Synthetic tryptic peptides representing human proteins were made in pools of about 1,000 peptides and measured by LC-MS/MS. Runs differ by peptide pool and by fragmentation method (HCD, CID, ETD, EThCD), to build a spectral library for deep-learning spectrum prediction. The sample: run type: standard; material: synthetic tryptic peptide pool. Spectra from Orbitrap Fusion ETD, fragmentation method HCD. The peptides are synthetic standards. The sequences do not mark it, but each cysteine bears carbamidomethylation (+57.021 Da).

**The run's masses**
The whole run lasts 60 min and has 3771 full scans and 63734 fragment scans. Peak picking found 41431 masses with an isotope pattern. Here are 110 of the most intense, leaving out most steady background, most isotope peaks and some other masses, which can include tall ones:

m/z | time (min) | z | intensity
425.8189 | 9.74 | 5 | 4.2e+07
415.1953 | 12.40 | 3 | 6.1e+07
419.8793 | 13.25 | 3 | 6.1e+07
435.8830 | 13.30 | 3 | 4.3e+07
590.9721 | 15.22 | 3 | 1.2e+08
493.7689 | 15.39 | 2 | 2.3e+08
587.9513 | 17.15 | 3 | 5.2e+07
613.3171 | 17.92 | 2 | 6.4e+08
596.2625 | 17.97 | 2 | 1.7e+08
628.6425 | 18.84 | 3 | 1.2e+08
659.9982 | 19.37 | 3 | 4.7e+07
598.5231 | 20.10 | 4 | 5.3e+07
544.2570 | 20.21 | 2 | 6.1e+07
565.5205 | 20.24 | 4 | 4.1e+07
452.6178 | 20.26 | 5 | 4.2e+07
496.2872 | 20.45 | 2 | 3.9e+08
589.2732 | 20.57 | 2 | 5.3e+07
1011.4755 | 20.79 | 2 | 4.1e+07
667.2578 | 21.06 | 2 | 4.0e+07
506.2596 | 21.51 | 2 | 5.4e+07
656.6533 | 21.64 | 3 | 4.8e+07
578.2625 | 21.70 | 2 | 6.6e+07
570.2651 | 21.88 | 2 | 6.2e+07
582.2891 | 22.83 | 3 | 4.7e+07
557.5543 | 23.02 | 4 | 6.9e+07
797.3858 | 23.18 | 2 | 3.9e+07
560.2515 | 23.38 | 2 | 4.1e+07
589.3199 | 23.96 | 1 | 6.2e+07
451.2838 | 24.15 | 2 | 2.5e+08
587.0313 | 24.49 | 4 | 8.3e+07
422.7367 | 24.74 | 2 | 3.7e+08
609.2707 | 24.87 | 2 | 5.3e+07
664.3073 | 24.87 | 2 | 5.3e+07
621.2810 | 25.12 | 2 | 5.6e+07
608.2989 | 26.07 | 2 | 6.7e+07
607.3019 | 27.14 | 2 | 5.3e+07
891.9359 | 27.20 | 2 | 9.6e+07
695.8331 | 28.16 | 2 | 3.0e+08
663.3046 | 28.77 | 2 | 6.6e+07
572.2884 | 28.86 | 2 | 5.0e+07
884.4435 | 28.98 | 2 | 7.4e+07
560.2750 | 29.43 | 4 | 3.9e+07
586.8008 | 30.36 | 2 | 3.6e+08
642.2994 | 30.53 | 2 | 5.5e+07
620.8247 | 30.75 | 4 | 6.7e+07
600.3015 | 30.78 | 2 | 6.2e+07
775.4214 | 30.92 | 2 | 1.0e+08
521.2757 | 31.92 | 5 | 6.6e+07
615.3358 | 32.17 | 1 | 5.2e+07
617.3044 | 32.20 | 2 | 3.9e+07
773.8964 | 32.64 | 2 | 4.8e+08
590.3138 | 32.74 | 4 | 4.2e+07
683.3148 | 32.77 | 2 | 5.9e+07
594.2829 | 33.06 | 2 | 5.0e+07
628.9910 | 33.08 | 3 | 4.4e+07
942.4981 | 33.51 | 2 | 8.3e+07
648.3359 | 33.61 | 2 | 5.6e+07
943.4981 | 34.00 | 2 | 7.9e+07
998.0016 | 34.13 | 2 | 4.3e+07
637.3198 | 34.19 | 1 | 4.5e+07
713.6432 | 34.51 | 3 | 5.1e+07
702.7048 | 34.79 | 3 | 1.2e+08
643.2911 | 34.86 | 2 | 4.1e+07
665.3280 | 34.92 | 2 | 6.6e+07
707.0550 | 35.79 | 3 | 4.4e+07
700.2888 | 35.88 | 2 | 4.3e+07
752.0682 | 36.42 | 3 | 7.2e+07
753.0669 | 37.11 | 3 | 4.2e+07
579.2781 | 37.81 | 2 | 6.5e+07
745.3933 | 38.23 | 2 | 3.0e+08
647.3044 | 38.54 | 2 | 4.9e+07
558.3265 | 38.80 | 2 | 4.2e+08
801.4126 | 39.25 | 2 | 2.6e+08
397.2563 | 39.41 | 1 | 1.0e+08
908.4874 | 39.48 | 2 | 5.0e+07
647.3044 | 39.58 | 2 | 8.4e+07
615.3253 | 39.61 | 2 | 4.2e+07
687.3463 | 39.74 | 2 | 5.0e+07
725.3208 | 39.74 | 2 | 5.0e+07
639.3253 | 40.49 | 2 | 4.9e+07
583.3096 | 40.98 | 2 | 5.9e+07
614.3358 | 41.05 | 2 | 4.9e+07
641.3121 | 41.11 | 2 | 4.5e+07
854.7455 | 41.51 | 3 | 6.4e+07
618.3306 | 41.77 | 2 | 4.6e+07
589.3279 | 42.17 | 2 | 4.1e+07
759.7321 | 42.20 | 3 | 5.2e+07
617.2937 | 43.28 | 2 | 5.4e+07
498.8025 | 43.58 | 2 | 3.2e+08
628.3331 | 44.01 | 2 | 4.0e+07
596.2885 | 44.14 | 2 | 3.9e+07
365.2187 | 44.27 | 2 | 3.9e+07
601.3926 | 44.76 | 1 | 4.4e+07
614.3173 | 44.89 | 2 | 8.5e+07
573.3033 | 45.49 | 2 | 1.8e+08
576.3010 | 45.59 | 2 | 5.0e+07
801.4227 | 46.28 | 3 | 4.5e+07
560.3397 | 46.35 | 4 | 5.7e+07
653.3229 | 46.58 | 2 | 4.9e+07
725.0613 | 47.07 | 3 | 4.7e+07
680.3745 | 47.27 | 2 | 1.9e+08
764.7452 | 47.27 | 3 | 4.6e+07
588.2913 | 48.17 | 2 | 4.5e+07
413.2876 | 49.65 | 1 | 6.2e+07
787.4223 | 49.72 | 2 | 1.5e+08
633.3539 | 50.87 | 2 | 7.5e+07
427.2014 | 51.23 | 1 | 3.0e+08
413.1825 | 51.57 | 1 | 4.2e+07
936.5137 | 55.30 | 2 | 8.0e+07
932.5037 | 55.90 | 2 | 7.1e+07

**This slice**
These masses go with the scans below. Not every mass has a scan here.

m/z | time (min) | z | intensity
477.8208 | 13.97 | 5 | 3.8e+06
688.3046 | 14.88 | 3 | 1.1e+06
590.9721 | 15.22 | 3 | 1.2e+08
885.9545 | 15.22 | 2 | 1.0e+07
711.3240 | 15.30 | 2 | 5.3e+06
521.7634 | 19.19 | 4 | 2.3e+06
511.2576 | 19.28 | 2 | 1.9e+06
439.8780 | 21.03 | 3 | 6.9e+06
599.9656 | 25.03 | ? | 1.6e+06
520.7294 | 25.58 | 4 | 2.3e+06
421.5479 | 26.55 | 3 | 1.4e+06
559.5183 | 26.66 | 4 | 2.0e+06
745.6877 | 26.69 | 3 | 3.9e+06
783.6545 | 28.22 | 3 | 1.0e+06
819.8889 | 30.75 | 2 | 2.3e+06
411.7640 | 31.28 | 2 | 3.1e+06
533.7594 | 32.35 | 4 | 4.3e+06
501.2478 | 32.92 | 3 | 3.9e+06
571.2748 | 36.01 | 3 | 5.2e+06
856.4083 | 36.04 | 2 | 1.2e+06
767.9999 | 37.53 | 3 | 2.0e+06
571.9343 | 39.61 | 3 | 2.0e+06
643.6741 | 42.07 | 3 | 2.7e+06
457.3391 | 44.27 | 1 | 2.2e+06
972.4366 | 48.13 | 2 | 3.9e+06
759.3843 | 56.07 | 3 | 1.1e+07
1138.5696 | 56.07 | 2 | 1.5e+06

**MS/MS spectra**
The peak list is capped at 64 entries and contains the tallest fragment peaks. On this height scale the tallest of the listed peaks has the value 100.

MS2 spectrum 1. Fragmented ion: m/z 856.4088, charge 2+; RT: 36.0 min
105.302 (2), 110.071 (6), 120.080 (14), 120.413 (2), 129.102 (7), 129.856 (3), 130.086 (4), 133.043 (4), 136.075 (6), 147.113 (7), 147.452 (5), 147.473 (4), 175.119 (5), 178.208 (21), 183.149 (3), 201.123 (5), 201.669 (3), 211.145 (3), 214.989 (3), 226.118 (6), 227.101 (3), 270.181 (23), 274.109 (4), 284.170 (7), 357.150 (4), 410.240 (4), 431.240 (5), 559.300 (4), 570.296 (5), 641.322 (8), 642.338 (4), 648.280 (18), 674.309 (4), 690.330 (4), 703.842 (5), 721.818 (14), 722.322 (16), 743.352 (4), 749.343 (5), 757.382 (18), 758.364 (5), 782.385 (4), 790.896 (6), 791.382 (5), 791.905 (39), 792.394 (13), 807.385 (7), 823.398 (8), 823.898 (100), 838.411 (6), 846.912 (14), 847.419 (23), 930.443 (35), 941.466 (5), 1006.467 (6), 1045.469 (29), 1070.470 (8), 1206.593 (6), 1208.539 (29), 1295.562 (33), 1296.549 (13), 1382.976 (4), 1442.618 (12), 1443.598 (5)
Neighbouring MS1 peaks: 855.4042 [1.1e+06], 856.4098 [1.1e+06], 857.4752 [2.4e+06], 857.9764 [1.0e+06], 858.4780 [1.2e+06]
Candidates, best first:
  VGIFSYDGAQDQFHK [high, 99%]
Peak assignments: immonium H (110.071); immonium F (120.080); a2 (129.102); y1-NH3 (130.086); immonium Y (136.075); y1 (147.113); b3 (270.181); y2 (284.170); y3 (431.240); y4 (559.300); y11++ (648.280); y12++ (721.818); y12++ isotope (722.322); b7 (782.385); y8 (930.443); y9 (1045.469); y10 (1208.539); y11 (1295.562); y11 isotope (1296.549); y12 (1442.618); y12 isotope (1443.598)

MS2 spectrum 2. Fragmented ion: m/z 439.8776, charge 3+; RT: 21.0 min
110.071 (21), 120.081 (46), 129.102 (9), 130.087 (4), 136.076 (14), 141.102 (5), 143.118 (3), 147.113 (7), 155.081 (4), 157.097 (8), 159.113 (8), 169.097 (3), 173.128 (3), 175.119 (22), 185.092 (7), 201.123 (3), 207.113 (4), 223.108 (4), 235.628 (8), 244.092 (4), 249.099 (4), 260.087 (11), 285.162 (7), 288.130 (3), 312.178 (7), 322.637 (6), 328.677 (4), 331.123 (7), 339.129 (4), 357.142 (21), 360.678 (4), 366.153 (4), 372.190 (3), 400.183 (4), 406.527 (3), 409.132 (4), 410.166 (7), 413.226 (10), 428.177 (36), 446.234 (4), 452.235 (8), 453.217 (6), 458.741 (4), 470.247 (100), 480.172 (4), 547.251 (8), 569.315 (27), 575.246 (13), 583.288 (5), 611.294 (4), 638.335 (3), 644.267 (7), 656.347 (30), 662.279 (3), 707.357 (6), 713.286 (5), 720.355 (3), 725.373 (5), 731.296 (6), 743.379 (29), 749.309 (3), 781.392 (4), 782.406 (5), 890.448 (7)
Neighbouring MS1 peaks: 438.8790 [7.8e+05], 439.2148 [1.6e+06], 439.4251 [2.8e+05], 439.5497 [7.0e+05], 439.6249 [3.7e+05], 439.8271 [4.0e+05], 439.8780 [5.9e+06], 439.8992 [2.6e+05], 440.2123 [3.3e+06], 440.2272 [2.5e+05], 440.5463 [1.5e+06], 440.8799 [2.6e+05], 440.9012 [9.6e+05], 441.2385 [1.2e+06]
Candidates, best first:
  PSGDAFSSVGTHR [high, 99%]
Peak assignments: immonium H (110.071); immonium F (120.081); a2 (157.097); y1 (175.119); b2 (185.092); y3++ (207.113); y4++ (235.628); int. GDA (244.092); int. SGD (260.087); y5++ (285.162); y2 (312.178); y6++ (328.677); int. SGDA (331.123); b4-H2O (339.129); b4 (357.142); y7++ (372.190); a5 (400.183); b5-H2O (410.166); y3 (413.226); b5 (428.177); y4-H2O (452.235); y4-NH3 (453.217); y4 (470.247); a6 (547.251); y5 (569.315); b6 (575.246); y6-H2O (638.335); b7-H2O (644.267); y6 (656.347); b7 (662.279); y7-H2O (725.373); b8-H2O (731.296); y7 (743.379); b8 (749.309); y8 (890.448)

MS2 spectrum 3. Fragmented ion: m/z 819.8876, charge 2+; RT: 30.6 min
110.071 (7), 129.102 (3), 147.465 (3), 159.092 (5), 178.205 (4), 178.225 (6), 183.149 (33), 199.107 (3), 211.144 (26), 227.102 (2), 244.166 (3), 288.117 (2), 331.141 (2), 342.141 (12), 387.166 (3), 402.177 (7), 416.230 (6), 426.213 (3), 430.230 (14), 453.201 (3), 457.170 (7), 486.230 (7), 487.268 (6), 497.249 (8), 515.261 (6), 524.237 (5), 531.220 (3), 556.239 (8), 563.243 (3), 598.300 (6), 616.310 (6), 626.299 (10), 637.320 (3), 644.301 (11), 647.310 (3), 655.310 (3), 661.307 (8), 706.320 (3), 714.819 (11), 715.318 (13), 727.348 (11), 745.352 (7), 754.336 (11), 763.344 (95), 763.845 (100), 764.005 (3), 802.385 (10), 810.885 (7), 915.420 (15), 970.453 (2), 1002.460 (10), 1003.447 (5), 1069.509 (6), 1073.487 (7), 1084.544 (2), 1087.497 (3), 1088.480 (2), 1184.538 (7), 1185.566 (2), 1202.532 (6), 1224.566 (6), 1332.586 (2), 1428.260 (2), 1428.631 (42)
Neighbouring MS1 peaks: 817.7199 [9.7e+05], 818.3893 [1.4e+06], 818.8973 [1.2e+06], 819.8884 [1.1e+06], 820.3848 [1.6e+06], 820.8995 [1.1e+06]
Candidates, best first:
  LPPEEASPYVVDHGE [high, 99%]
Peak assignments: immonium H (110.071); a2 (183.149); int. PE-CO (199.107); b2 (211.144); int. PE (227.102); int. EAS (288.117); y3 (342.141); int. PPEE (453.201); y4 (457.170); int. PPEEA (524.237); y5 (556.239); b6 (637.320); y6 (655.310); y13++ (714.819); y13++ isotope (715.318); y14-H2O++ (754.336); y14++ (763.344); y14++ isotope (763.845); precursor-H2O++ (810.885); y8 (915.420); y9 (1002.460); y9 isotope (1003.447); y10 (1073.487); y11-H2O (1184.538); y11 (1202.532); y13 (1428.631)

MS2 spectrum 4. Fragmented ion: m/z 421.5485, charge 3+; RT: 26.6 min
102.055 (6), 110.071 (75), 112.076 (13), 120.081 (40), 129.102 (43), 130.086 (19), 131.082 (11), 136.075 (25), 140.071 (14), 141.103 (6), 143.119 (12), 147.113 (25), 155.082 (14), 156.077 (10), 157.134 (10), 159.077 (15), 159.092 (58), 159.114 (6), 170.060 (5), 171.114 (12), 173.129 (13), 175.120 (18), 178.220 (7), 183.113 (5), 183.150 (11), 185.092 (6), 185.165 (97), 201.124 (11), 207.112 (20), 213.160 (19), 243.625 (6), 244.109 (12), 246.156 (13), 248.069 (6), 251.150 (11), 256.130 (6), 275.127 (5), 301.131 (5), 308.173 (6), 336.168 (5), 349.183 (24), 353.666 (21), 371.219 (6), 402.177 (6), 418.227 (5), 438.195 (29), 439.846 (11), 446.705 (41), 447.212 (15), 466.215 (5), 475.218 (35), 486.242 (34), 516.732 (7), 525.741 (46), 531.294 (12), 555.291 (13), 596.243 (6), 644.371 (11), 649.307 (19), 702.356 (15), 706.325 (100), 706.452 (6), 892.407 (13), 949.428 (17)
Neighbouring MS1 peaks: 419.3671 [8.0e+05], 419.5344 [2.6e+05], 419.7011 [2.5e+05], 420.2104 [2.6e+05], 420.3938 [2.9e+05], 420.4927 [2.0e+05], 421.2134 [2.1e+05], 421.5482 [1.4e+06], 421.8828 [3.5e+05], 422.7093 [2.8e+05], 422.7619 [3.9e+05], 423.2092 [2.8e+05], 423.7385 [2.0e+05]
Candidates, best first:
  LVTGWGYHSSR [high, 99%]
Peak assignments: immonium H (110.071); int. TG-CO (131.082); immonium Y (136.075); int. TG (159.077); immonium W (159.092); int. VT-CO (173.129); y1 (175.120); int. VT-H2O (183.113); a2 (185.165); int. VT (201.124); b2 (213.160); y4++ (243.625); int. GW (244.109); int. YH (301.131); y3 (349.183); y6++ (353.666); int. TGWG (402.177); y7-NH3++ (438.195); y7++ (446.705); y7++ isotope (447.212); y8-H2O++ (466.215); y8++ (475.218); y4 (486.242); y9-H2O++ (516.732); y9++ (525.741); y5 (649.307); y6 (706.325); y7 (892.407); y8 (949.428)

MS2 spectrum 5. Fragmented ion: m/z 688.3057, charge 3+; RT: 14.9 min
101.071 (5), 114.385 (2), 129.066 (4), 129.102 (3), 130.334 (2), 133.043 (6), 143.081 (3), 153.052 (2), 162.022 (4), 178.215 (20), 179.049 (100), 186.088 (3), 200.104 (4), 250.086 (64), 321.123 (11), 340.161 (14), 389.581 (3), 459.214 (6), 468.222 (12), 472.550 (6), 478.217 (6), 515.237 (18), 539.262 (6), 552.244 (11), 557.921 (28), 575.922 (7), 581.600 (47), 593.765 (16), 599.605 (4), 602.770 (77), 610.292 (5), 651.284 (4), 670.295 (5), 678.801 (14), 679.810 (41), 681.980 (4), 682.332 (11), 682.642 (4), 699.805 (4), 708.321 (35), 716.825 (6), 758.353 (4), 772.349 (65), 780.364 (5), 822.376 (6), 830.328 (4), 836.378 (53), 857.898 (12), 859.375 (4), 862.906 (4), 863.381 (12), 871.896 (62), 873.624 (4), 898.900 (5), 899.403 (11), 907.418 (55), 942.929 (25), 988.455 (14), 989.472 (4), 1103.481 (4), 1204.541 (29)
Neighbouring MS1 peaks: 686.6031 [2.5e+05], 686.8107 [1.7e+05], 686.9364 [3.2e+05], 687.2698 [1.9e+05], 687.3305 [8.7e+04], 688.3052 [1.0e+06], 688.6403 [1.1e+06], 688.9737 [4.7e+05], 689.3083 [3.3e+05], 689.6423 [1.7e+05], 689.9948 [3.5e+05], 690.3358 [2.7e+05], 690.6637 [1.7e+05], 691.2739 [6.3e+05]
Candidates, best first:
  RGSYGSTAHASEPGGQQAAAC [high, 99%]
Peak assignments: immonium Q (101.071); immonium C(cam) (133.043); int. AA (143.081); y1 (179.049); int. GQ (186.088); int. QA (200.104); y2 (250.086); y3 (321.123); int. PGGQ (340.161); b9++ (459.214); int. PGGQQ (468.222); int. PGGQQA (539.262); b12-H2O++ (593.765); b12++ (602.770); b14++ (679.810); b15-NH3++ (699.805); b15++ (708.321); b16++ (772.349); b8 (780.364); b17++ (836.378); y9 (859.375); b18-NH3++ (863.381); b18++ (871.896); b19-NH3++ (898.900); b9-H2O (899.403); b19++ (907.418); b20++ (942.929); b10 (988.455); b10 isotope (989.472); b12 (1204.541)

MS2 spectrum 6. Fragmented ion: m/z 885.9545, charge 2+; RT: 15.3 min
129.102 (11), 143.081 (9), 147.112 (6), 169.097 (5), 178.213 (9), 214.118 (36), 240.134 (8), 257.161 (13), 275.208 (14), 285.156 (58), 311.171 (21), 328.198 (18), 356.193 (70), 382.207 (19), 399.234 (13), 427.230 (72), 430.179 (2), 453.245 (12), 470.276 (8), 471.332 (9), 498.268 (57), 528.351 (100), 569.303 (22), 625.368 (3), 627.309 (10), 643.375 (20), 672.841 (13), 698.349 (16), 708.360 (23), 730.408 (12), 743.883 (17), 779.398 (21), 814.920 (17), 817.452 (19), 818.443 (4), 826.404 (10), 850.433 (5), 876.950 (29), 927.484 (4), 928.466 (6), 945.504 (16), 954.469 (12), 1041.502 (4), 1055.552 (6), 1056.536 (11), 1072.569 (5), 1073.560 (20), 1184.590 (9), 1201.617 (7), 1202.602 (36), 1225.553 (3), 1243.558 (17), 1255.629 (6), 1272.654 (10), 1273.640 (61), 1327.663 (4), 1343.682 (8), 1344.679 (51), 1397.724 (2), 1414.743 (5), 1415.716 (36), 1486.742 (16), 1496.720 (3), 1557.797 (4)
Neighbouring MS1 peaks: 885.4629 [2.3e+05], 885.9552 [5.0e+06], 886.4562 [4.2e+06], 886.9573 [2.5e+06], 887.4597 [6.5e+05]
Candidates, best first:
  AAAAAAAAEQQSSN(+0.98)GPVKK [high, 99%]
Peak assignments: y1-H2O (129.102); b2 (143.081); y1 (147.112); b3 (214.118); a4 (257.161); y2 (275.208); b4 (285.156); a5 (328.198); b5 (356.193); a6 (399.234); b6 (427.230); a7 (470.276); y4 (471.332); b7 (498.268); y5 (528.351); b8 (569.303); y6 (643.375); y13++ (672.841); b9 (698.349); y14++ (708.360); y7 (730.408); y15++ (743.883); y16++ (779.398); y17++ (814.920); y8 (817.452); y8 isotope (818.443); b10 (826.404); y18++ (850.433); precursor-H2O++ (876.950); y9-H2O (927.484); y9-NH3 (928.466); y9 (945.504); b11 (954.469); b12 (1041.502); y10-H2O (1055.552); y10-NH3 (1056.536); y10 (1073.560); y11-H2O (1184.590); y11 (1202.602); b14-H2O (1225.553); b14 (1243.558); y12-H2O (1255.629); y12 (1273.640); y13-NH3 (1327.663); y13 (1344.679); y14 (1415.716); y15 (1486.742); y16 (1557.797)

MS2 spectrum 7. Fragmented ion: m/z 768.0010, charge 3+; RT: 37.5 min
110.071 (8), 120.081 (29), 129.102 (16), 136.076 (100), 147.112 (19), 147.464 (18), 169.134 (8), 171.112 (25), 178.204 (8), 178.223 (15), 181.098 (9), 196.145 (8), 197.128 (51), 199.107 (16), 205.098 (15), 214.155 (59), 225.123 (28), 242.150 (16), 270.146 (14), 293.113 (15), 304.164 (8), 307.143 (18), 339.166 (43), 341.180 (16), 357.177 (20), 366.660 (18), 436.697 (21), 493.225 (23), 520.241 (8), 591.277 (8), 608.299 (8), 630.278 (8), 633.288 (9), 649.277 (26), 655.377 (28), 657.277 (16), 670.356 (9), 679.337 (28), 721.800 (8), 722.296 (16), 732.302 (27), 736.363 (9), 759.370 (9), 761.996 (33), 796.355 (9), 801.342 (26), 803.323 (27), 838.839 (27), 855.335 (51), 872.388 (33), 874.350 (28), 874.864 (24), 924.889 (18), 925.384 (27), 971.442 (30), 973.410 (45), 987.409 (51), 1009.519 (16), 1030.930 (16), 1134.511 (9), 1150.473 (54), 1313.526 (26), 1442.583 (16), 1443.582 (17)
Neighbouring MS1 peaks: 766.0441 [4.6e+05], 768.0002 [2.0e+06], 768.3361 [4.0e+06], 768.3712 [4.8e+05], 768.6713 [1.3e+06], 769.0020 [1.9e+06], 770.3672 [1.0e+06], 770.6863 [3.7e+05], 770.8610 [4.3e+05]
Candidates, best first:
  LDQPTAAYEYYDAGNHWCK [fairly high, 95%]
Peak assignments: immonium H (110.071); y1-H2O (129.102); immonium Y (136.076); y1 (147.112); int. PT-CO (171.112); int. PT-H2O (181.098); int. PT (199.107); int. PTA (270.146); int. YE (293.113); y2 (307.143); b3-H2O (339.166); int. PTAA (341.180); b3 (357.177); y7++ (436.697); y3 (493.225); b6-H2O (608.299); y4 (630.278); int. PTAAYE (633.288); y16+++ (649.277); y10++ (657.277); b7-H2O (679.337); y11++ (721.800); precursor-H2O+++ (761.996); y6 (801.342); y12++ (803.323); y13++ (838.839); y7-NH3 (855.335); y7 (872.388); y14++ (874.350); y14++ isotope (874.864); y15++ (924.889); y15++ isotope (925.384); b9-H2O (971.442); y16++ (973.410); y8 (987.409); b10-H2O (1134.511); y9 (1150.473); y10 (1313.526); y11 (1442.583); y11 isotope (1443.582)

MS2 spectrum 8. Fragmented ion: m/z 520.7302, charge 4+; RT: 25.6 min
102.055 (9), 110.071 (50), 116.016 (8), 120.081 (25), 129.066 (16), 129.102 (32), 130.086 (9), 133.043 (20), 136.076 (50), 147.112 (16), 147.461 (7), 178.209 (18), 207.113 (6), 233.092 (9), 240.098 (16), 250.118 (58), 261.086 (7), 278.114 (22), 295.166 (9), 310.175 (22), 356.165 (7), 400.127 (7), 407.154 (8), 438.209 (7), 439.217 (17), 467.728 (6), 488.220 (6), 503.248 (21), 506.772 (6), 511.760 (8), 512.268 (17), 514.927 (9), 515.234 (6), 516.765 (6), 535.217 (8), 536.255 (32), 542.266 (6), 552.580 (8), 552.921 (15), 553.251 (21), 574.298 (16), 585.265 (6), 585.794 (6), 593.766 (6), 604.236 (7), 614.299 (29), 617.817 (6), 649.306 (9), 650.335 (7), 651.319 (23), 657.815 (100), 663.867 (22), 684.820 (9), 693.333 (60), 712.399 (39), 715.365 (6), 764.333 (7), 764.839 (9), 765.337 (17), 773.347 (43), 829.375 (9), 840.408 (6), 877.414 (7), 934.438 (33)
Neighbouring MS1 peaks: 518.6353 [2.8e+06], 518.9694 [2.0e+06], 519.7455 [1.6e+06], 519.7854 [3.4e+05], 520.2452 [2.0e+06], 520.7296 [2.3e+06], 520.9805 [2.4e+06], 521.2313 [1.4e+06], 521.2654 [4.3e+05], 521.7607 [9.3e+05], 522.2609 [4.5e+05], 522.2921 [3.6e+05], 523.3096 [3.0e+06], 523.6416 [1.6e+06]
Candidates, best first:
  NYEQCASGVHGPEGFHYK [high, 99%]
Peak assignments: immonium E (102.055); immonium H (110.071); immonium F (120.081); y1-H2O (129.102); y1-NH3 (130.086); immonium C(cam) (133.043); immonium Y (136.076); y1 (147.112); a2 (250.118); b2-NH3 (261.086); b2 (278.114); y2 (310.175); b3 (407.154); y7++ (439.217); y8++ (467.728); b4 (535.217); y9++ (536.255); y10++ (585.794); y11++ (614.299); y12-NH3++ (649.306); y5 (651.319); y12++ (657.815); y13-NH3++ (684.820); y13++ (693.333); y14-H2O++ (764.333); y14-NH3++ (764.839); y14++ (773.347); y7 (877.414); y8 (934.438)

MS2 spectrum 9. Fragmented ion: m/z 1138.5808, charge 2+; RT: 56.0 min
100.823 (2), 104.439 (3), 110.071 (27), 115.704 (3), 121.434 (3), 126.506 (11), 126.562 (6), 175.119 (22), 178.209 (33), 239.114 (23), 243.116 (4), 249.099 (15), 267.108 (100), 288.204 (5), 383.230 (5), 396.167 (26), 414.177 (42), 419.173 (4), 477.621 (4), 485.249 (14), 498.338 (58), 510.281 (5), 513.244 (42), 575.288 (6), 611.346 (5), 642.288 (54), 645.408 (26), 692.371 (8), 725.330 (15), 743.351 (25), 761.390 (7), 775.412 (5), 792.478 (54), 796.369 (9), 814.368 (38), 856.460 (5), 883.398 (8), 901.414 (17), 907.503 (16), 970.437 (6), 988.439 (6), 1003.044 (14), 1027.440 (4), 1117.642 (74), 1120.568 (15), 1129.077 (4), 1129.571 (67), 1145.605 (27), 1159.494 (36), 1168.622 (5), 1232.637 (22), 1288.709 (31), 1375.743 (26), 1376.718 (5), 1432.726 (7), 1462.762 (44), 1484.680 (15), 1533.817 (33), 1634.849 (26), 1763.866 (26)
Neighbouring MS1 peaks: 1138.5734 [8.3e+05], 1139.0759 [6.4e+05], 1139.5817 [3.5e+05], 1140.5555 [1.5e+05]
Candidates, best first:
  HEFVETASSGNPLDFFPILR [fairly high, 90%]
Peak assignments: immonium H (110.071); y1 (175.119); a2 (239.114); b2-H2O (249.099); b2 (267.108); y2 (288.204); b3-H2O (396.167); b3 (414.177); a4 (485.249); y4 (498.338); b4 (513.244); b5 (642.288); y5 (645.408); b6-H2O (725.330); y6 (792.478); b7-H2O (796.369); b7 (814.368); b8-H2O (883.398); b8 (901.414); y7 (907.503); b9-H2O (970.437); b9 (988.439); b10-H2O (1027.440); y9 (1117.642); precursor-H2O++ (1129.571); b11 (1159.494); y11 (1288.709); y12 (1375.743); y13 (1462.762); b14 (1484.680); y14 (1533.817); y15 (1634.849); y16 (1763.866)

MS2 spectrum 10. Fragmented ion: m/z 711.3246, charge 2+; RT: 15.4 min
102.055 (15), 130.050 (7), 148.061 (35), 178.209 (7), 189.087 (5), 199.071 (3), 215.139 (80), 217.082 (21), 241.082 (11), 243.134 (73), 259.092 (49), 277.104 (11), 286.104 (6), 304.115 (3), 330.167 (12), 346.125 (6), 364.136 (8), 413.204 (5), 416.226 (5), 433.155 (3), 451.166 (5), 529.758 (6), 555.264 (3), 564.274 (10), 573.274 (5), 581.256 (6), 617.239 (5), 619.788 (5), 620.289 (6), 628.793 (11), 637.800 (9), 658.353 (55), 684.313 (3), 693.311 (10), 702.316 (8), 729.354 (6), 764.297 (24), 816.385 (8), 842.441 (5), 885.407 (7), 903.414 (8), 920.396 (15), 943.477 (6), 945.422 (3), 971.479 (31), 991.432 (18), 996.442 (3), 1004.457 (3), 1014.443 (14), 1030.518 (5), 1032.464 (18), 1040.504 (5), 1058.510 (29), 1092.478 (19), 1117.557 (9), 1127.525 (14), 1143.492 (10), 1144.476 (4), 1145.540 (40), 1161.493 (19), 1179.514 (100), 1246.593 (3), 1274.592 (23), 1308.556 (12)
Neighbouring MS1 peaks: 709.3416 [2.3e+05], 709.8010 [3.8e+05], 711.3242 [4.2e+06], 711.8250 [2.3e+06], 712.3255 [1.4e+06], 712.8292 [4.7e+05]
Candidates, best first:
  LESTARPSESSEE [high, 99%]
Peak assignments: immonium E (102.055); y1-H2O (130.050); y1 (148.061); int. ST (189.087); int. ES-H2O (199.071); a2 (215.139); int. ES (217.082); b2 (243.134); y2-H2O (259.092); y2 (277.104); int. SES-H2O (286.104); int. SES (304.115); b3 (330.167); y3-H2O (346.125); y3 (364.136); b4-H2O (413.204); int. STAR (416.226); y4-H2O (433.155); y4 (451.166); b10++ (529.758); b11-H2O++ (564.274); b11++ (573.274); y11-H2O++ (581.256); int. PSESSE (617.239); b12-H2O++ (628.793); b12++ (637.800); b6 (658.353); precursor-H2O++ (702.316); y7 (764.297); b8 (842.441); y8 (920.396); a9 (943.477); b9 (971.479); y9 (991.432); a10 (1030.518); b10-H2O (1040.504); b10 (1058.510); y10 (1092.478); a11 (1117.557); b11-H2O (1127.525); b11 (1145.540); y11-H2O (1161.493); y11 (1179.514); a12 (1246.593); b12 (1274.592); y12 (1308.556)

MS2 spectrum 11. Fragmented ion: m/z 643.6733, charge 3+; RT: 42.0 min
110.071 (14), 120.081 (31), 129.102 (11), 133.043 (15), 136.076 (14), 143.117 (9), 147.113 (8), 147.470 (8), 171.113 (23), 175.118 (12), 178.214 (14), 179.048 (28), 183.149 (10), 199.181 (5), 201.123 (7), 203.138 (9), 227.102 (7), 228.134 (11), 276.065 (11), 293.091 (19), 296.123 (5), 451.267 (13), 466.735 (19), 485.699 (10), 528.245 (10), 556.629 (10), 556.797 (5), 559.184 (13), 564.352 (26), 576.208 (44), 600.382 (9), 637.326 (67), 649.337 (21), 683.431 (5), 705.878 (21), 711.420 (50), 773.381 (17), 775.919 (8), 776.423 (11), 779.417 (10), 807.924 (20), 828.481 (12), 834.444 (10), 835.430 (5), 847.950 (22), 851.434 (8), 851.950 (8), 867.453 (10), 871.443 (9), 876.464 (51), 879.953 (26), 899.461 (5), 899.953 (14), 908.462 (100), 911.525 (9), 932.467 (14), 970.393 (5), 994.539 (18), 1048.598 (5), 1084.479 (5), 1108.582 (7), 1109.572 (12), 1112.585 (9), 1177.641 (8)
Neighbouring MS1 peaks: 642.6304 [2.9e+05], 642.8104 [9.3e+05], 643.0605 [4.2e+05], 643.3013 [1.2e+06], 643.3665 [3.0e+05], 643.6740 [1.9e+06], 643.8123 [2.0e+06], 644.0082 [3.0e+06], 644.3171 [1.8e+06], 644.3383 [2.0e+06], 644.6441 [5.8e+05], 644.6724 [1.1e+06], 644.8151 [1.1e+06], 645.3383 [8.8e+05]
Candidates, best first:
  IGGSGFLGQHM(+15.99)VEQLLAR [high, 99%]
Peak assignments: immonium H (110.071); immonium F (120.081); a2 (143.117); b2 (171.113); y1 (175.118); b3 (228.134); y9++ (556.797); y5 (600.382); y11++ (649.337); y12++ (705.878); y6-H2O (711.420); y14-CH4SO++ (775.919); y14-CH4SO++ isotope (776.423); y13++ (779.417); y14++ (807.924); y16-CH4SO++ (847.950); y15++ (851.434); y15++ isotope (851.950); y16-NH3++ (871.443); y17-CH4SO++ (876.464); y16++ (879.953); y17-H2O++ (899.461); y17-NH3++ (899.953); y17++ (908.462); y8-CH4SO (911.525); y9-CH4SO (1048.598); b11-NH3 (1084.479); y9 (1112.585)

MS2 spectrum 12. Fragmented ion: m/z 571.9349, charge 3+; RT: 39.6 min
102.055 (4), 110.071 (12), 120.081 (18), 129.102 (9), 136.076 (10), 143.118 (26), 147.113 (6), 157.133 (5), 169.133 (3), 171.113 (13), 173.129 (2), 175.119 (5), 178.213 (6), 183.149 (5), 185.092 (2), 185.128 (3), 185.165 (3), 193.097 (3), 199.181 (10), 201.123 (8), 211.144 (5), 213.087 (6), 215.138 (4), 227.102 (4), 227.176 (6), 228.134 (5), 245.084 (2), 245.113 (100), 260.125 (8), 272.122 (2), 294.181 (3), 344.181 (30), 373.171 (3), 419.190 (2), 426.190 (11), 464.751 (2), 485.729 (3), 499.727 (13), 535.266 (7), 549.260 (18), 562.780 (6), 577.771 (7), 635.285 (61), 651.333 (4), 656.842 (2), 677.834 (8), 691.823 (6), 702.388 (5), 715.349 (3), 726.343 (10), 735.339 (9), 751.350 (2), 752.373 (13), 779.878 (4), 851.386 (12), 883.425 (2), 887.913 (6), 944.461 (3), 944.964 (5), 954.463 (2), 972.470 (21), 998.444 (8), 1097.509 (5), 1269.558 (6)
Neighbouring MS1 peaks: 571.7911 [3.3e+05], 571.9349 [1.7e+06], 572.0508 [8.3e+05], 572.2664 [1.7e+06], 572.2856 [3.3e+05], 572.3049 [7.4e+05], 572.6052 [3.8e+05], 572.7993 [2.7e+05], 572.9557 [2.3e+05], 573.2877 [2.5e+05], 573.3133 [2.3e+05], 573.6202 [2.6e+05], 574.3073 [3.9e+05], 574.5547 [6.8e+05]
Candidates, best first:
  SQDHFHVFVGDLSPE [high, 99%]
Peak assignments: immonium E (102.055); immonium H (110.071); immonium F (120.081); int. LS-CO (173.129); int. SP (185.092); int. LS (201.123); y2-H2O (227.102); y2 (245.113); int. VGD (272.122); int. GDLS (373.171); int. FVGD (419.190); b7++ (426.190); b8++ (499.727); b9++ (549.260); b10++ (577.771); b11++ (635.285); b12++ (691.823); b13-H2O++ (726.343); b13++ (735.339); b7 (851.386); y9-H2O (944.461); b8 (998.444); b9 (1097.509); b11 (1269.558)

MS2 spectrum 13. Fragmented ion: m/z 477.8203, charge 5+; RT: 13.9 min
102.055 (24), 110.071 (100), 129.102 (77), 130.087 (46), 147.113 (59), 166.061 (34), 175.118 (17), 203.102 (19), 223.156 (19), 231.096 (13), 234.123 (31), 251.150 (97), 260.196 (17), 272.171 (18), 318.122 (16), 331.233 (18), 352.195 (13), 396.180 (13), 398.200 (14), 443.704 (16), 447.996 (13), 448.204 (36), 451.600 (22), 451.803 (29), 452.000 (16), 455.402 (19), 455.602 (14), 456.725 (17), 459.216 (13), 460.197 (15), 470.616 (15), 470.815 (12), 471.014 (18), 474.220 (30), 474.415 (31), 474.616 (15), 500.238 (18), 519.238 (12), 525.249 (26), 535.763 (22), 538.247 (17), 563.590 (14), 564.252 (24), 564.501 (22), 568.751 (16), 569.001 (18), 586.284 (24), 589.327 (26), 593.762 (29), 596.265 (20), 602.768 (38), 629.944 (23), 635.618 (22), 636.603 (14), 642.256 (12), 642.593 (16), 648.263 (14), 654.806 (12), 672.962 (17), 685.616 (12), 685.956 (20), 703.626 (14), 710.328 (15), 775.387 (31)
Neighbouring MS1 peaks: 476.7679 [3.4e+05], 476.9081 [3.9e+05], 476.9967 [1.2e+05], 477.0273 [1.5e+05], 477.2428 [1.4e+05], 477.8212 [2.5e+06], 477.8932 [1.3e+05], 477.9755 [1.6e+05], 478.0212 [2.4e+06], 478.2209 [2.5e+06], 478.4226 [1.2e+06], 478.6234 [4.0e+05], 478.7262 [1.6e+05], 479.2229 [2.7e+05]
Candidates, best first:
  LHTEDTDHQHTASHGEEEALK [high, 99%]
Peak assignments: immonium E (102.055); immonium H (110.071); y1-H2O (129.102); y1-NH3 (130.087); y1 (147.113); int. TE-CO (203.102); a2 (223.156); int. TE (231.096); b2 (251.150); y2 (260.196); y3 (331.233); b3 (352.195); y8-NH3++ (448.204); y8++ (456.725); precursor-H2O^5 (474.220); precursor-NH3^5 (474.415); precursor-NH3^5 isotope (474.616); y9++ (500.238); y14+++ (525.249); y10++ (535.763); y15+++ (563.590); y11++ (586.284); y5 (589.327); b5 (596.265); y17+++ (635.618); b17+++ (642.593); y12++ (654.806); b18+++ (685.616); b18+++ isotope (685.956); y13-NH3++ (710.328); y7 (775.387)

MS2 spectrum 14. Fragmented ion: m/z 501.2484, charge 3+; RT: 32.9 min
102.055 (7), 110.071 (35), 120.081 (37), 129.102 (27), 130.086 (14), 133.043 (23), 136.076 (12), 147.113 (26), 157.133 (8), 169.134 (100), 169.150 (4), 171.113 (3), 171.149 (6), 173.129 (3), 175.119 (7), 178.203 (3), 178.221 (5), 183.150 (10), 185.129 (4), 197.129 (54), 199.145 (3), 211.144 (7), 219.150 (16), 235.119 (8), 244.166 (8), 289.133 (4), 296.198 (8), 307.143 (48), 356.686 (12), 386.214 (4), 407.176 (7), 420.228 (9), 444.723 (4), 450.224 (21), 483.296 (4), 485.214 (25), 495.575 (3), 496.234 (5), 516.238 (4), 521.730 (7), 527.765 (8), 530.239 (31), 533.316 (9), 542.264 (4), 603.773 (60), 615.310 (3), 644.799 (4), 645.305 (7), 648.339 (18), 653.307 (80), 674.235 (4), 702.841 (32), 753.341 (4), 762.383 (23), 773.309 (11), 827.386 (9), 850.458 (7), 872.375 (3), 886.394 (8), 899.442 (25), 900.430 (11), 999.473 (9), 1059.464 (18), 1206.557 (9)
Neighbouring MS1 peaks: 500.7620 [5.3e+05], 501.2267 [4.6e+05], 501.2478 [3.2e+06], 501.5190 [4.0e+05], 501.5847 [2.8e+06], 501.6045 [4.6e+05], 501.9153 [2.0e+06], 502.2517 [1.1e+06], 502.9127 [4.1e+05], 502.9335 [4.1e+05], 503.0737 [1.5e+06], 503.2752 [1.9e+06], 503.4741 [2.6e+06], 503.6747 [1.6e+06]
Candidates, best first:
  PVVFCHNDLLCK [high, 99%]
Peak assignments: immonium H (110.071); immonium F (120.081); y1-H2O (129.102); y1-NH3 (130.086); immonium C(cam) (133.043); y1 (147.113); a2 (169.134); int. VV-CO (171.149); b2 (197.129); int. VV (199.145); y2-H2O (289.133); b3 (296.198); y2 (307.143); int. VFC (407.176); y3 (420.228); y7++ (450.224); b8++ (485.214); precursor-NH3+++ (495.575); y8-NH3++ (521.730); y8++ (530.239); y4 (533.316); y9++ (603.773); y10-NH3++ (644.799); y5 (648.339); y10++ (653.307); y11++ (702.841); y6 (762.383); y7 (899.442); y8 (1059.464)

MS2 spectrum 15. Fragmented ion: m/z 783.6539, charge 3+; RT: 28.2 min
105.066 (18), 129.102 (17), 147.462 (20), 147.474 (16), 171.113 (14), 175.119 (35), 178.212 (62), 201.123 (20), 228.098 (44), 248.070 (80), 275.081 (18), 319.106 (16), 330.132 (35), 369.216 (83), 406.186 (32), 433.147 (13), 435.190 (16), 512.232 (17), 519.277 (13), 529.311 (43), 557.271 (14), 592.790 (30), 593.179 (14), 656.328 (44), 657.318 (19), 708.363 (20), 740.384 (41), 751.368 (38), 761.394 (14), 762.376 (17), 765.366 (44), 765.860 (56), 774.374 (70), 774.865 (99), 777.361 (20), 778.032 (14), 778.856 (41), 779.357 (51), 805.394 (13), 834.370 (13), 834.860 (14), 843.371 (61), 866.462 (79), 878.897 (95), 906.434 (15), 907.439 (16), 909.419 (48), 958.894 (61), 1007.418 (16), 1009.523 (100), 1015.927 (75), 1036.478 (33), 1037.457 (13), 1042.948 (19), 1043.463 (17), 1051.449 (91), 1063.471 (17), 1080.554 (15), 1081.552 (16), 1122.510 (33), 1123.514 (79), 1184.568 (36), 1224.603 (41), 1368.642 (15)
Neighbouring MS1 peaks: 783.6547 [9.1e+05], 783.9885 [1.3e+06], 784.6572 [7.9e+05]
Candidates, best first:
  SCANCAENEEGCTPLHLACR [high, 99%]
Peak assignments: y1 (175.119); b2 (248.070); b3 (319.106); y3 (406.186); b4 (433.147); y4 (519.277); y10++ (592.790); b5 (593.179); y5 (656.328); y11++ (657.318); y13++ (778.856); y13++ isotope (779.357); y14-H2O++ (834.370); y14-NH3++ (834.860); y14++ (843.371); y7 (866.462); y15++ (878.897); y16++ (958.894); y17-NH3++ (1007.418); y17++ (1015.927); y18-NH3++ (1042.948); y18-NH3++ isotope (1043.463); y18++ (1051.449); y10 (1184.568)

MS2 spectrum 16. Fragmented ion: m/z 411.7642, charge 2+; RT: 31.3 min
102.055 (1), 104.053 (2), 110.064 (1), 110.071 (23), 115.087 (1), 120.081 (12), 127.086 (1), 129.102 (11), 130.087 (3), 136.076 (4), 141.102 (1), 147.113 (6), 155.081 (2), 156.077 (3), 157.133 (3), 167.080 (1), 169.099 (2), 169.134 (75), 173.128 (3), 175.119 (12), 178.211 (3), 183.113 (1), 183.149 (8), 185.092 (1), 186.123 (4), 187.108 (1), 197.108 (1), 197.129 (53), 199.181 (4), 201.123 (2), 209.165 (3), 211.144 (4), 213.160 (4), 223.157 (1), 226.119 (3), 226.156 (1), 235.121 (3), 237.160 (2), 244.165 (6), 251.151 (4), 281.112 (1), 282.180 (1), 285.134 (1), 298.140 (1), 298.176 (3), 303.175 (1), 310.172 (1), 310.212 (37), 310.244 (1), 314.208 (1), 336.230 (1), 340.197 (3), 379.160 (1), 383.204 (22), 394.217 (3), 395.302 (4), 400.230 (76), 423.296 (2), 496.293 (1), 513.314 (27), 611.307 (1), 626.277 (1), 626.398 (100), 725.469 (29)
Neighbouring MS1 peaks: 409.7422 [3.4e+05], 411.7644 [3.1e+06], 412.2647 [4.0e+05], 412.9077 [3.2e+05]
Candidates, best first:
  PVLIPGAR [medium, 80%]
  PVLLPRAG [very low, 15%]
Peak assignments (top candidate): int. PG-CO (127.086); int. PG (155.081); a2 (169.134); y1 (175.119); int. IP-CO (183.149); b2 (197.129); int. IP (211.144); int. VL (213.160); int. PGA (226.119); y3 (303.175); b3 (310.212); y4-NH3 (383.204); a4 (395.302); y4 (400.230); b4 (423.296); y5-NH3 (496.293); y5 (513.314); y6 (626.398); y7 (725.469)

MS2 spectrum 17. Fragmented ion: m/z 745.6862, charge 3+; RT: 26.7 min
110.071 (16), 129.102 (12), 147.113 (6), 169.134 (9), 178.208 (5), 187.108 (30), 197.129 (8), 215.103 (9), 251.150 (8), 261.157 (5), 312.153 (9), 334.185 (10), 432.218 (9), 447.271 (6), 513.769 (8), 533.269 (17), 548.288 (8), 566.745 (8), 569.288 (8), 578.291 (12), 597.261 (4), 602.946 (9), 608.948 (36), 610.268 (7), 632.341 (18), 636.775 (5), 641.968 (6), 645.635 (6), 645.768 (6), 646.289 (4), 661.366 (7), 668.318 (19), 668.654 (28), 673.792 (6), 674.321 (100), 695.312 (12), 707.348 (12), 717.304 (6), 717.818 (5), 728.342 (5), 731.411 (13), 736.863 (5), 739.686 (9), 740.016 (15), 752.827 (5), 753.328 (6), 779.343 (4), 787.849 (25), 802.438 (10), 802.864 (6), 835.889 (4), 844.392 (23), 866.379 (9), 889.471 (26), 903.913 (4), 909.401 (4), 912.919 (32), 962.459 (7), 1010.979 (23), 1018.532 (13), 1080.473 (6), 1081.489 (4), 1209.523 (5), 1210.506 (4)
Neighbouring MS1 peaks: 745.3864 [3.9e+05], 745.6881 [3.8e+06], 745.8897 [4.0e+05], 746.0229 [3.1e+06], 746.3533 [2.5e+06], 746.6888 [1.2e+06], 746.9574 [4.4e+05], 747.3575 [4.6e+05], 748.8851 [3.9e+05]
Candidates, best first:
  DVPVHLSCGDEHSAVVTGNNK [high, 99%]
Peak assignments: immonium H (110.071); y1-H2O (129.102); y1 (147.113); int. VP-CO (169.134); a2 (187.108); int. VP (197.129); b2 (215.103); int. HL (251.150); y2 (261.157); b3 (312.153); int. PVH (334.185); y4 (432.218); int. PVHL (447.271); y10++ (513.769); y5 (533.269); b5 (548.288); y11-H2O++ (569.288); y11++ (578.291); y6 (632.341); y18+++ (641.968); b6 (661.366); b12++ (673.792); y19+++ (674.321); y20+++ (707.348); b13++ (717.304); b13++ isotope (717.818); y7 (731.411); precursor-H2O+++ (739.686); precursor-NH3+++ (740.016); b14++ (752.827); b14++ isotope (753.328); y15-NH3++ (779.343); y15++ (787.849); y8 (802.438); y16-NH3++ (835.889); y16++ (844.392); y9 (889.471); y17-H2O++ (903.913); y17++ (912.919); y18++ (962.459); y19++ (1010.979); b10 (1080.473); b10 isotope (1081.489); b11 (1209.523); b11 isotope (1210.506)

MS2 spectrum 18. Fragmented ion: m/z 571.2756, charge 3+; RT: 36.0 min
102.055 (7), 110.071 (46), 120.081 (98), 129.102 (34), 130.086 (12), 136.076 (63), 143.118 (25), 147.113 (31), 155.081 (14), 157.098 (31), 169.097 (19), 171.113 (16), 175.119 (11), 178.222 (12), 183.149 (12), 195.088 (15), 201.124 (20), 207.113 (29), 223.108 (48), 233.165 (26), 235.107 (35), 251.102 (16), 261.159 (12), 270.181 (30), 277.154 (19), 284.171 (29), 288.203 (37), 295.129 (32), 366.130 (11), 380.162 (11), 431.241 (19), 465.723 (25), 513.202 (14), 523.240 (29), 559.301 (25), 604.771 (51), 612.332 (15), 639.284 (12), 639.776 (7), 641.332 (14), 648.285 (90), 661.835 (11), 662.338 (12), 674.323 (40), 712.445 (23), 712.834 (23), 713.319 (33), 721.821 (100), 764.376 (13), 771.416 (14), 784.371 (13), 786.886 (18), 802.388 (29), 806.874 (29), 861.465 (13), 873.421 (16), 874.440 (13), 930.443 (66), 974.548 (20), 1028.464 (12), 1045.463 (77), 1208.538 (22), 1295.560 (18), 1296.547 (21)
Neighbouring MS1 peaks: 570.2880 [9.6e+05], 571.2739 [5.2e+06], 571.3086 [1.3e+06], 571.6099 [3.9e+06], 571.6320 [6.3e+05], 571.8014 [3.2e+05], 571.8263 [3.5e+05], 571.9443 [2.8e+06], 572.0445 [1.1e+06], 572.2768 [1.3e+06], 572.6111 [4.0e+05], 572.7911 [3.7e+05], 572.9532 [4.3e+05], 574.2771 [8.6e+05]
Same neutral mass as scan 1, in a different charge state and at about the same time. The peaks in common include that scan's y3, y4, y8, y9, y10, y11, y11++ and y12++.
Candidates, best first:
  VGIFSYDGAQDQFHK [high, 99%]
Peak assignments: immonium H (110.071); immonium F (120.081); a2 (129.102); y1-NH3 (130.086); immonium Y (136.076); int. GI-CO (143.118); y1 (147.113); b2 (157.098); int. GI (171.113); int. FS-CO (207.113); int. SY-CO (223.108); int. IF-CO (233.165); int. FS (235.107); int. SY (251.102); int. IF (261.159); b3 (270.181); y2 (284.171); int. SYD (366.130); y3 (431.241); y8++ (465.723); int. FSYD (513.202); y9++ (523.240); y4 (559.301); y10++ (604.771); y11-H2O++ (639.284); y11-NH3++ (639.776); y11++ (648.285); y5 (674.323); y12-NH3++ (713.319); y12++ (721.821); y6-H2O (784.371); y6 (802.388); y14++ (806.874); y7 (873.421); y8 (930.443); y9 (1045.463); y10 (1208.538); y11 (1295.560); y11 isotope (1296.547)

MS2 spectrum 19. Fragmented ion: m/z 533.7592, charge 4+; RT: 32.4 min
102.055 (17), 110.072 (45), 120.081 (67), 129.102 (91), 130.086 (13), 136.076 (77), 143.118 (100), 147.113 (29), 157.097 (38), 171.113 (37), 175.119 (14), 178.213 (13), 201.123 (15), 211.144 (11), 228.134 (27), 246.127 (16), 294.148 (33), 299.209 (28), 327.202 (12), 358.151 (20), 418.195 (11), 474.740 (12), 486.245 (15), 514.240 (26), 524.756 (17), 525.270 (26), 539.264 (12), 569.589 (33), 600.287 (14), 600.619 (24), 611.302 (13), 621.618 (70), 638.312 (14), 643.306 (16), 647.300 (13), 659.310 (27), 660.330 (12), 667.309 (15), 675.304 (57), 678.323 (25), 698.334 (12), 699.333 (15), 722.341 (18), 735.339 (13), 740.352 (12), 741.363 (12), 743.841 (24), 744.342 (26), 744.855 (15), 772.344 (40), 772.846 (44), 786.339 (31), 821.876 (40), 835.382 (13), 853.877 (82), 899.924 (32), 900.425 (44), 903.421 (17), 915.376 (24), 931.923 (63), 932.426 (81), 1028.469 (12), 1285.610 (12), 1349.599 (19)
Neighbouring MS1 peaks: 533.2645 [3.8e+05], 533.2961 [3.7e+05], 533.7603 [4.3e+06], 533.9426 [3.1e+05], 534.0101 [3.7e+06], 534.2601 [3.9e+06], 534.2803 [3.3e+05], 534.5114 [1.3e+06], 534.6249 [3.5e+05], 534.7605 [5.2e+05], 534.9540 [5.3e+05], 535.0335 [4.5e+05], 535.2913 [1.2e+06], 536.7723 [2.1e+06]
Candidates, best first:
  VGIGVYGHPSHLESEFEM(+15.99)K [high, 99%]
Peak assignments: immonium E (102.055); immonium H (110.072); immonium F (120.081); a2 (129.102); y1-NH3 (130.086); immonium Y (136.076); int. GI-CO (143.118); y1 (147.113); b2 (157.097); int. GI (171.113); int. GIG (228.134); y2 (294.148); a4 (299.209); b4 (327.202); int. YGH (358.151); y10+++ (418.195); y14+++ (569.589); y16+++ (621.618); y11-CH4SO++ (643.306); y17+++ (659.310); y11++ (675.304); y18+++ (678.323); y6-CH4SO (722.341); y13-CH4SO++ (740.352); y12++ (743.841); y12++ isotope (744.342); y12++ 2nd isotope (744.855); y13++ (772.344); y13++ isotope (772.846); y6 (786.339); y14-CH4SO++ (821.876); y14++ (853.877); y16-CH4SO++ (899.924); y16-CH4SO++ isotope (900.425); y15++ (903.421); y7 (915.376); y16++ (931.923); y16++ isotope (932.426); y8 (1028.469); y11-CH4SO (1285.610); y11 (1349.599)

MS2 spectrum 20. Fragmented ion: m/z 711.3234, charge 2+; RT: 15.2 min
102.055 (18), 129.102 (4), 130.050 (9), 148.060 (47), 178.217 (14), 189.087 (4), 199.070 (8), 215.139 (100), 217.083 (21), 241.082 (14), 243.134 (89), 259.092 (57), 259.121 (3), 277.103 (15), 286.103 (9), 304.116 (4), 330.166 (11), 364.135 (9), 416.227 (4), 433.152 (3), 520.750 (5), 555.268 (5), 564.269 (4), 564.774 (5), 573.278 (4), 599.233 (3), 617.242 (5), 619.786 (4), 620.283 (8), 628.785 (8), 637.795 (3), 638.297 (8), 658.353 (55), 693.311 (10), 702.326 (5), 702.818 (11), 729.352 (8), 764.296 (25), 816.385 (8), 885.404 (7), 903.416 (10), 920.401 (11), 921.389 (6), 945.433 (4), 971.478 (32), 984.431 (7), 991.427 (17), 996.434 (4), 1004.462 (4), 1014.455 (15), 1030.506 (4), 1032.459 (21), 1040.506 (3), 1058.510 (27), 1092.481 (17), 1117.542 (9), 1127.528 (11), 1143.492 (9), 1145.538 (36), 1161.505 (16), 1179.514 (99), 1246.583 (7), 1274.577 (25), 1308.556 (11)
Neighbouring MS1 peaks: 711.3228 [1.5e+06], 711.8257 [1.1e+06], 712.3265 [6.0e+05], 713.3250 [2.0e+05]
Same precursor as scan 10 and at about the same time. Recurring here: scan 10's y2, y3, y7, y8, y9, y10, y11 and y12.
Candidates, best first:
  LESTARPSESSEE [high, 99%]
Peak assignments: immonium E (102.055); y1-H2O (130.050); y1 (148.060); int. ST (189.087); int. ES-H2O (199.070); a2 (215.139); int. ES (217.083); b2 (243.134); y2-H2O (259.092); y2 (277.103); int. SES-H2O (286.103); int. SES (304.116); b3 (330.166); y3 (364.135); int. STAR (416.227); y4-H2O (433.152); b10-H2O++ (520.750); b11-H2O++ (564.269); b11-H2O++ isotope (564.774); b11++ (573.278); int. PSESSE (617.242); b12-H2O++ (628.785); b12++ (637.795); b6 (658.353); y7 (764.296); y8 (920.401); y8 isotope (921.389); b9 (971.478); y9 (991.427); a10 (1030.506); b10-H2O (1040.506); b10 (1058.510); y10 (1092.481); a11 (1117.542); b11-H2O (1127.528); b11 (1145.538); y11-H2O (1161.505); y11 (1179.514); a12 (1246.583); b12 (1274.577); y12 (1308.556)

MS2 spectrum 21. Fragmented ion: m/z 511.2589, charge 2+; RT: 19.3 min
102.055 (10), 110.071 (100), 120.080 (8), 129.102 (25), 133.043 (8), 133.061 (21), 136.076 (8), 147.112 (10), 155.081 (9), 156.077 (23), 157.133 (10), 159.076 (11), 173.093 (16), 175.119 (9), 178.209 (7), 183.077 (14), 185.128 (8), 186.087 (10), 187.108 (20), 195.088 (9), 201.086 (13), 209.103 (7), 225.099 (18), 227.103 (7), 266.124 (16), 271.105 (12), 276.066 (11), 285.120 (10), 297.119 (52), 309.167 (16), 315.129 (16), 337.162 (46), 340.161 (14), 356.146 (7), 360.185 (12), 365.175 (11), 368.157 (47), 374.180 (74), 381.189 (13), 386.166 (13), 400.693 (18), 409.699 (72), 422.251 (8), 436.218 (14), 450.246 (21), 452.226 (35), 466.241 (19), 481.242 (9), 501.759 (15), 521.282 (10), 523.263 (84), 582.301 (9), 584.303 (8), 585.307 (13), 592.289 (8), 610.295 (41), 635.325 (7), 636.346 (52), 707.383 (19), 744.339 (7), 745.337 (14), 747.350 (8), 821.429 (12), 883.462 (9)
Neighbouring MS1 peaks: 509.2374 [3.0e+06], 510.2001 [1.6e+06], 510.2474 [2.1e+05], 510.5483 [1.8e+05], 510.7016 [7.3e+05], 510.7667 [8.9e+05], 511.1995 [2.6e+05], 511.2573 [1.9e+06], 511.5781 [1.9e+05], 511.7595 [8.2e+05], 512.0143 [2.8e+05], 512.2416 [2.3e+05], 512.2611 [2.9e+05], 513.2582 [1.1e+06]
Candidates, best first:
  EANALAAGHPA [high, 99%]
Peak assignments: a1 (102.055); immonium H (110.071); int. AL-CO (157.133); a2 (173.093); b2-H2O (183.077); int. AL (185.128); int. AN (186.087); y2 (187.108); int. GH (195.088); b2 (201.086); int. AGH (266.124); b3-H2O (297.119); b3 (315.129); int. AAGH (337.162); b4-H2O (368.157); y4 (381.189); b4 (386.166); b9-NH3++ (409.699); y5 (452.226); b5-H2O (481.242); y6 (523.263); y7 (636.346); y8 (707.383); y9 (821.429)

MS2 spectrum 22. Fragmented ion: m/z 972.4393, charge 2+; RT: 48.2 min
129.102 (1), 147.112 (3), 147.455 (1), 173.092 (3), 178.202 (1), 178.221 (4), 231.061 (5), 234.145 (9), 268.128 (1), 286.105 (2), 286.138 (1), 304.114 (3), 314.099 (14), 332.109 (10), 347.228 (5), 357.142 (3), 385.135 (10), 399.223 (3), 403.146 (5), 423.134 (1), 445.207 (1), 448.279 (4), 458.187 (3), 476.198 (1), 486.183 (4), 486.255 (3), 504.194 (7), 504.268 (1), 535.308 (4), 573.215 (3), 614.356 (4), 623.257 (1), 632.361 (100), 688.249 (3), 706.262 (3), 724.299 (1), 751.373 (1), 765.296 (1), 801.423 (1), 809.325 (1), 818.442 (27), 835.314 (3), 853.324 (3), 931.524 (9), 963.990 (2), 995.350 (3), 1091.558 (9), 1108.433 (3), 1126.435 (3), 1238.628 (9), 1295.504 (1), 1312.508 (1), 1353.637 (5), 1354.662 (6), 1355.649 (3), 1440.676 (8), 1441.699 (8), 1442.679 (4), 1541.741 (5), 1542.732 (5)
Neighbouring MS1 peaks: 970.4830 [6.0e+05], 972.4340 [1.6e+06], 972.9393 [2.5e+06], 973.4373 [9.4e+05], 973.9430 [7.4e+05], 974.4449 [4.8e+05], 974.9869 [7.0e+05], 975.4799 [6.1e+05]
Candidates, best first:
  DDTATSDFCLWPSTLSK [high, 99%]
Peak assignments: y1-H2O (129.102); y1 (147.112); int. TA (173.092); b2 (231.061); y2 (234.145); int. PST-H2O (268.128); int. PST (286.138); a3 (304.114); b3-H2O (314.099); b3 (332.109); y3 (347.228); b4-H2O (385.135); int. PSTL (399.223); b4 (403.146); int. DFC (423.134); y4 (448.279); a5 (476.198); b5-H2O (486.183); int. PSTLS (486.255); b5 (504.194); y5 (535.308); b6-H2O (573.215); y6-H2O (614.356); y6 (632.361); b7-H2O (688.249); b7 (706.262); y7-NH3 (801.423); y7 (818.442); b8-H2O (835.314); b8 (853.324); y8 (931.524); b9-H2O (995.350); y9 (1091.558); b10-H2O (1108.433); b10 (1126.435); y10 (1238.628); b11 (1312.508); y11 (1353.637); y11 isotope (1354.662); y11 2nd isotope (1355.649); y12 (1440.676); y12 isotope (1441.699); y12 2nd isotope (1442.679); y13 (1541.741); y13 isotope (1542.732)

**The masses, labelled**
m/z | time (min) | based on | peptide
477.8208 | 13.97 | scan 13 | LHTEDTDHQHTASHGEEEALK
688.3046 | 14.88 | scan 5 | RGSYGSTAHASEPGGQQAAAC
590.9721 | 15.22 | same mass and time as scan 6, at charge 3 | AAAAAAAAEQQSSN(+0.98)GPVKK
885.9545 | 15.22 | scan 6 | AAAAAAAAEQQSSN(+0.98)GPVKK
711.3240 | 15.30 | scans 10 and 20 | LESTARPSESSEE
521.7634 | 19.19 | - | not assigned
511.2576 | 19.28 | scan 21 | EANALAAGHPA
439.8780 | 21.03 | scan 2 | PSGDAFSSVGTHR
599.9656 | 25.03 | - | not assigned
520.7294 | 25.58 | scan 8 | NYEQCASGVHGPEGFHYK
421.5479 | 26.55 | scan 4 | LVTGWGYHSSR
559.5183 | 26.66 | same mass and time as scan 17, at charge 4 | DVPVHLSCGDEHSAVVTGNNK
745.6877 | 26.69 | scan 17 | DVPVHLSCGDEHSAVVTGNNK
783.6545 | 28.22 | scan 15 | SCANCAENEEGCTPLHLACR
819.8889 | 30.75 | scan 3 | LPPEEASPYVVDHGE
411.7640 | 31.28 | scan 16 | PVLIPGAR (uncertain)
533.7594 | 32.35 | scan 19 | VGIGVYGHPSHLESEFEM(+15.99)K
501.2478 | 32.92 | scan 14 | PVVFCHNDLLCK
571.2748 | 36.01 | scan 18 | VGIFSYDGAQDQFHK
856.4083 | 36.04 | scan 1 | VGIFSYDGAQDQFHK
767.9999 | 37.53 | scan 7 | LDQPTAAYEYYDAGNHWCK
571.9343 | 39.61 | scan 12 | SQDHFHVFVGDLSPE
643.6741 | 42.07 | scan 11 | IGGSGFLGQHM(+15.99)VEQLLAR
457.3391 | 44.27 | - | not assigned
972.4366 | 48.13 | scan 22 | DDTATSDFCLWPSTLSK
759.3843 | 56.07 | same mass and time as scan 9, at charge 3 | HEFVETASSGNPLDFFPILR
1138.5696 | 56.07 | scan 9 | HEFVETASSGNPLDFFPILR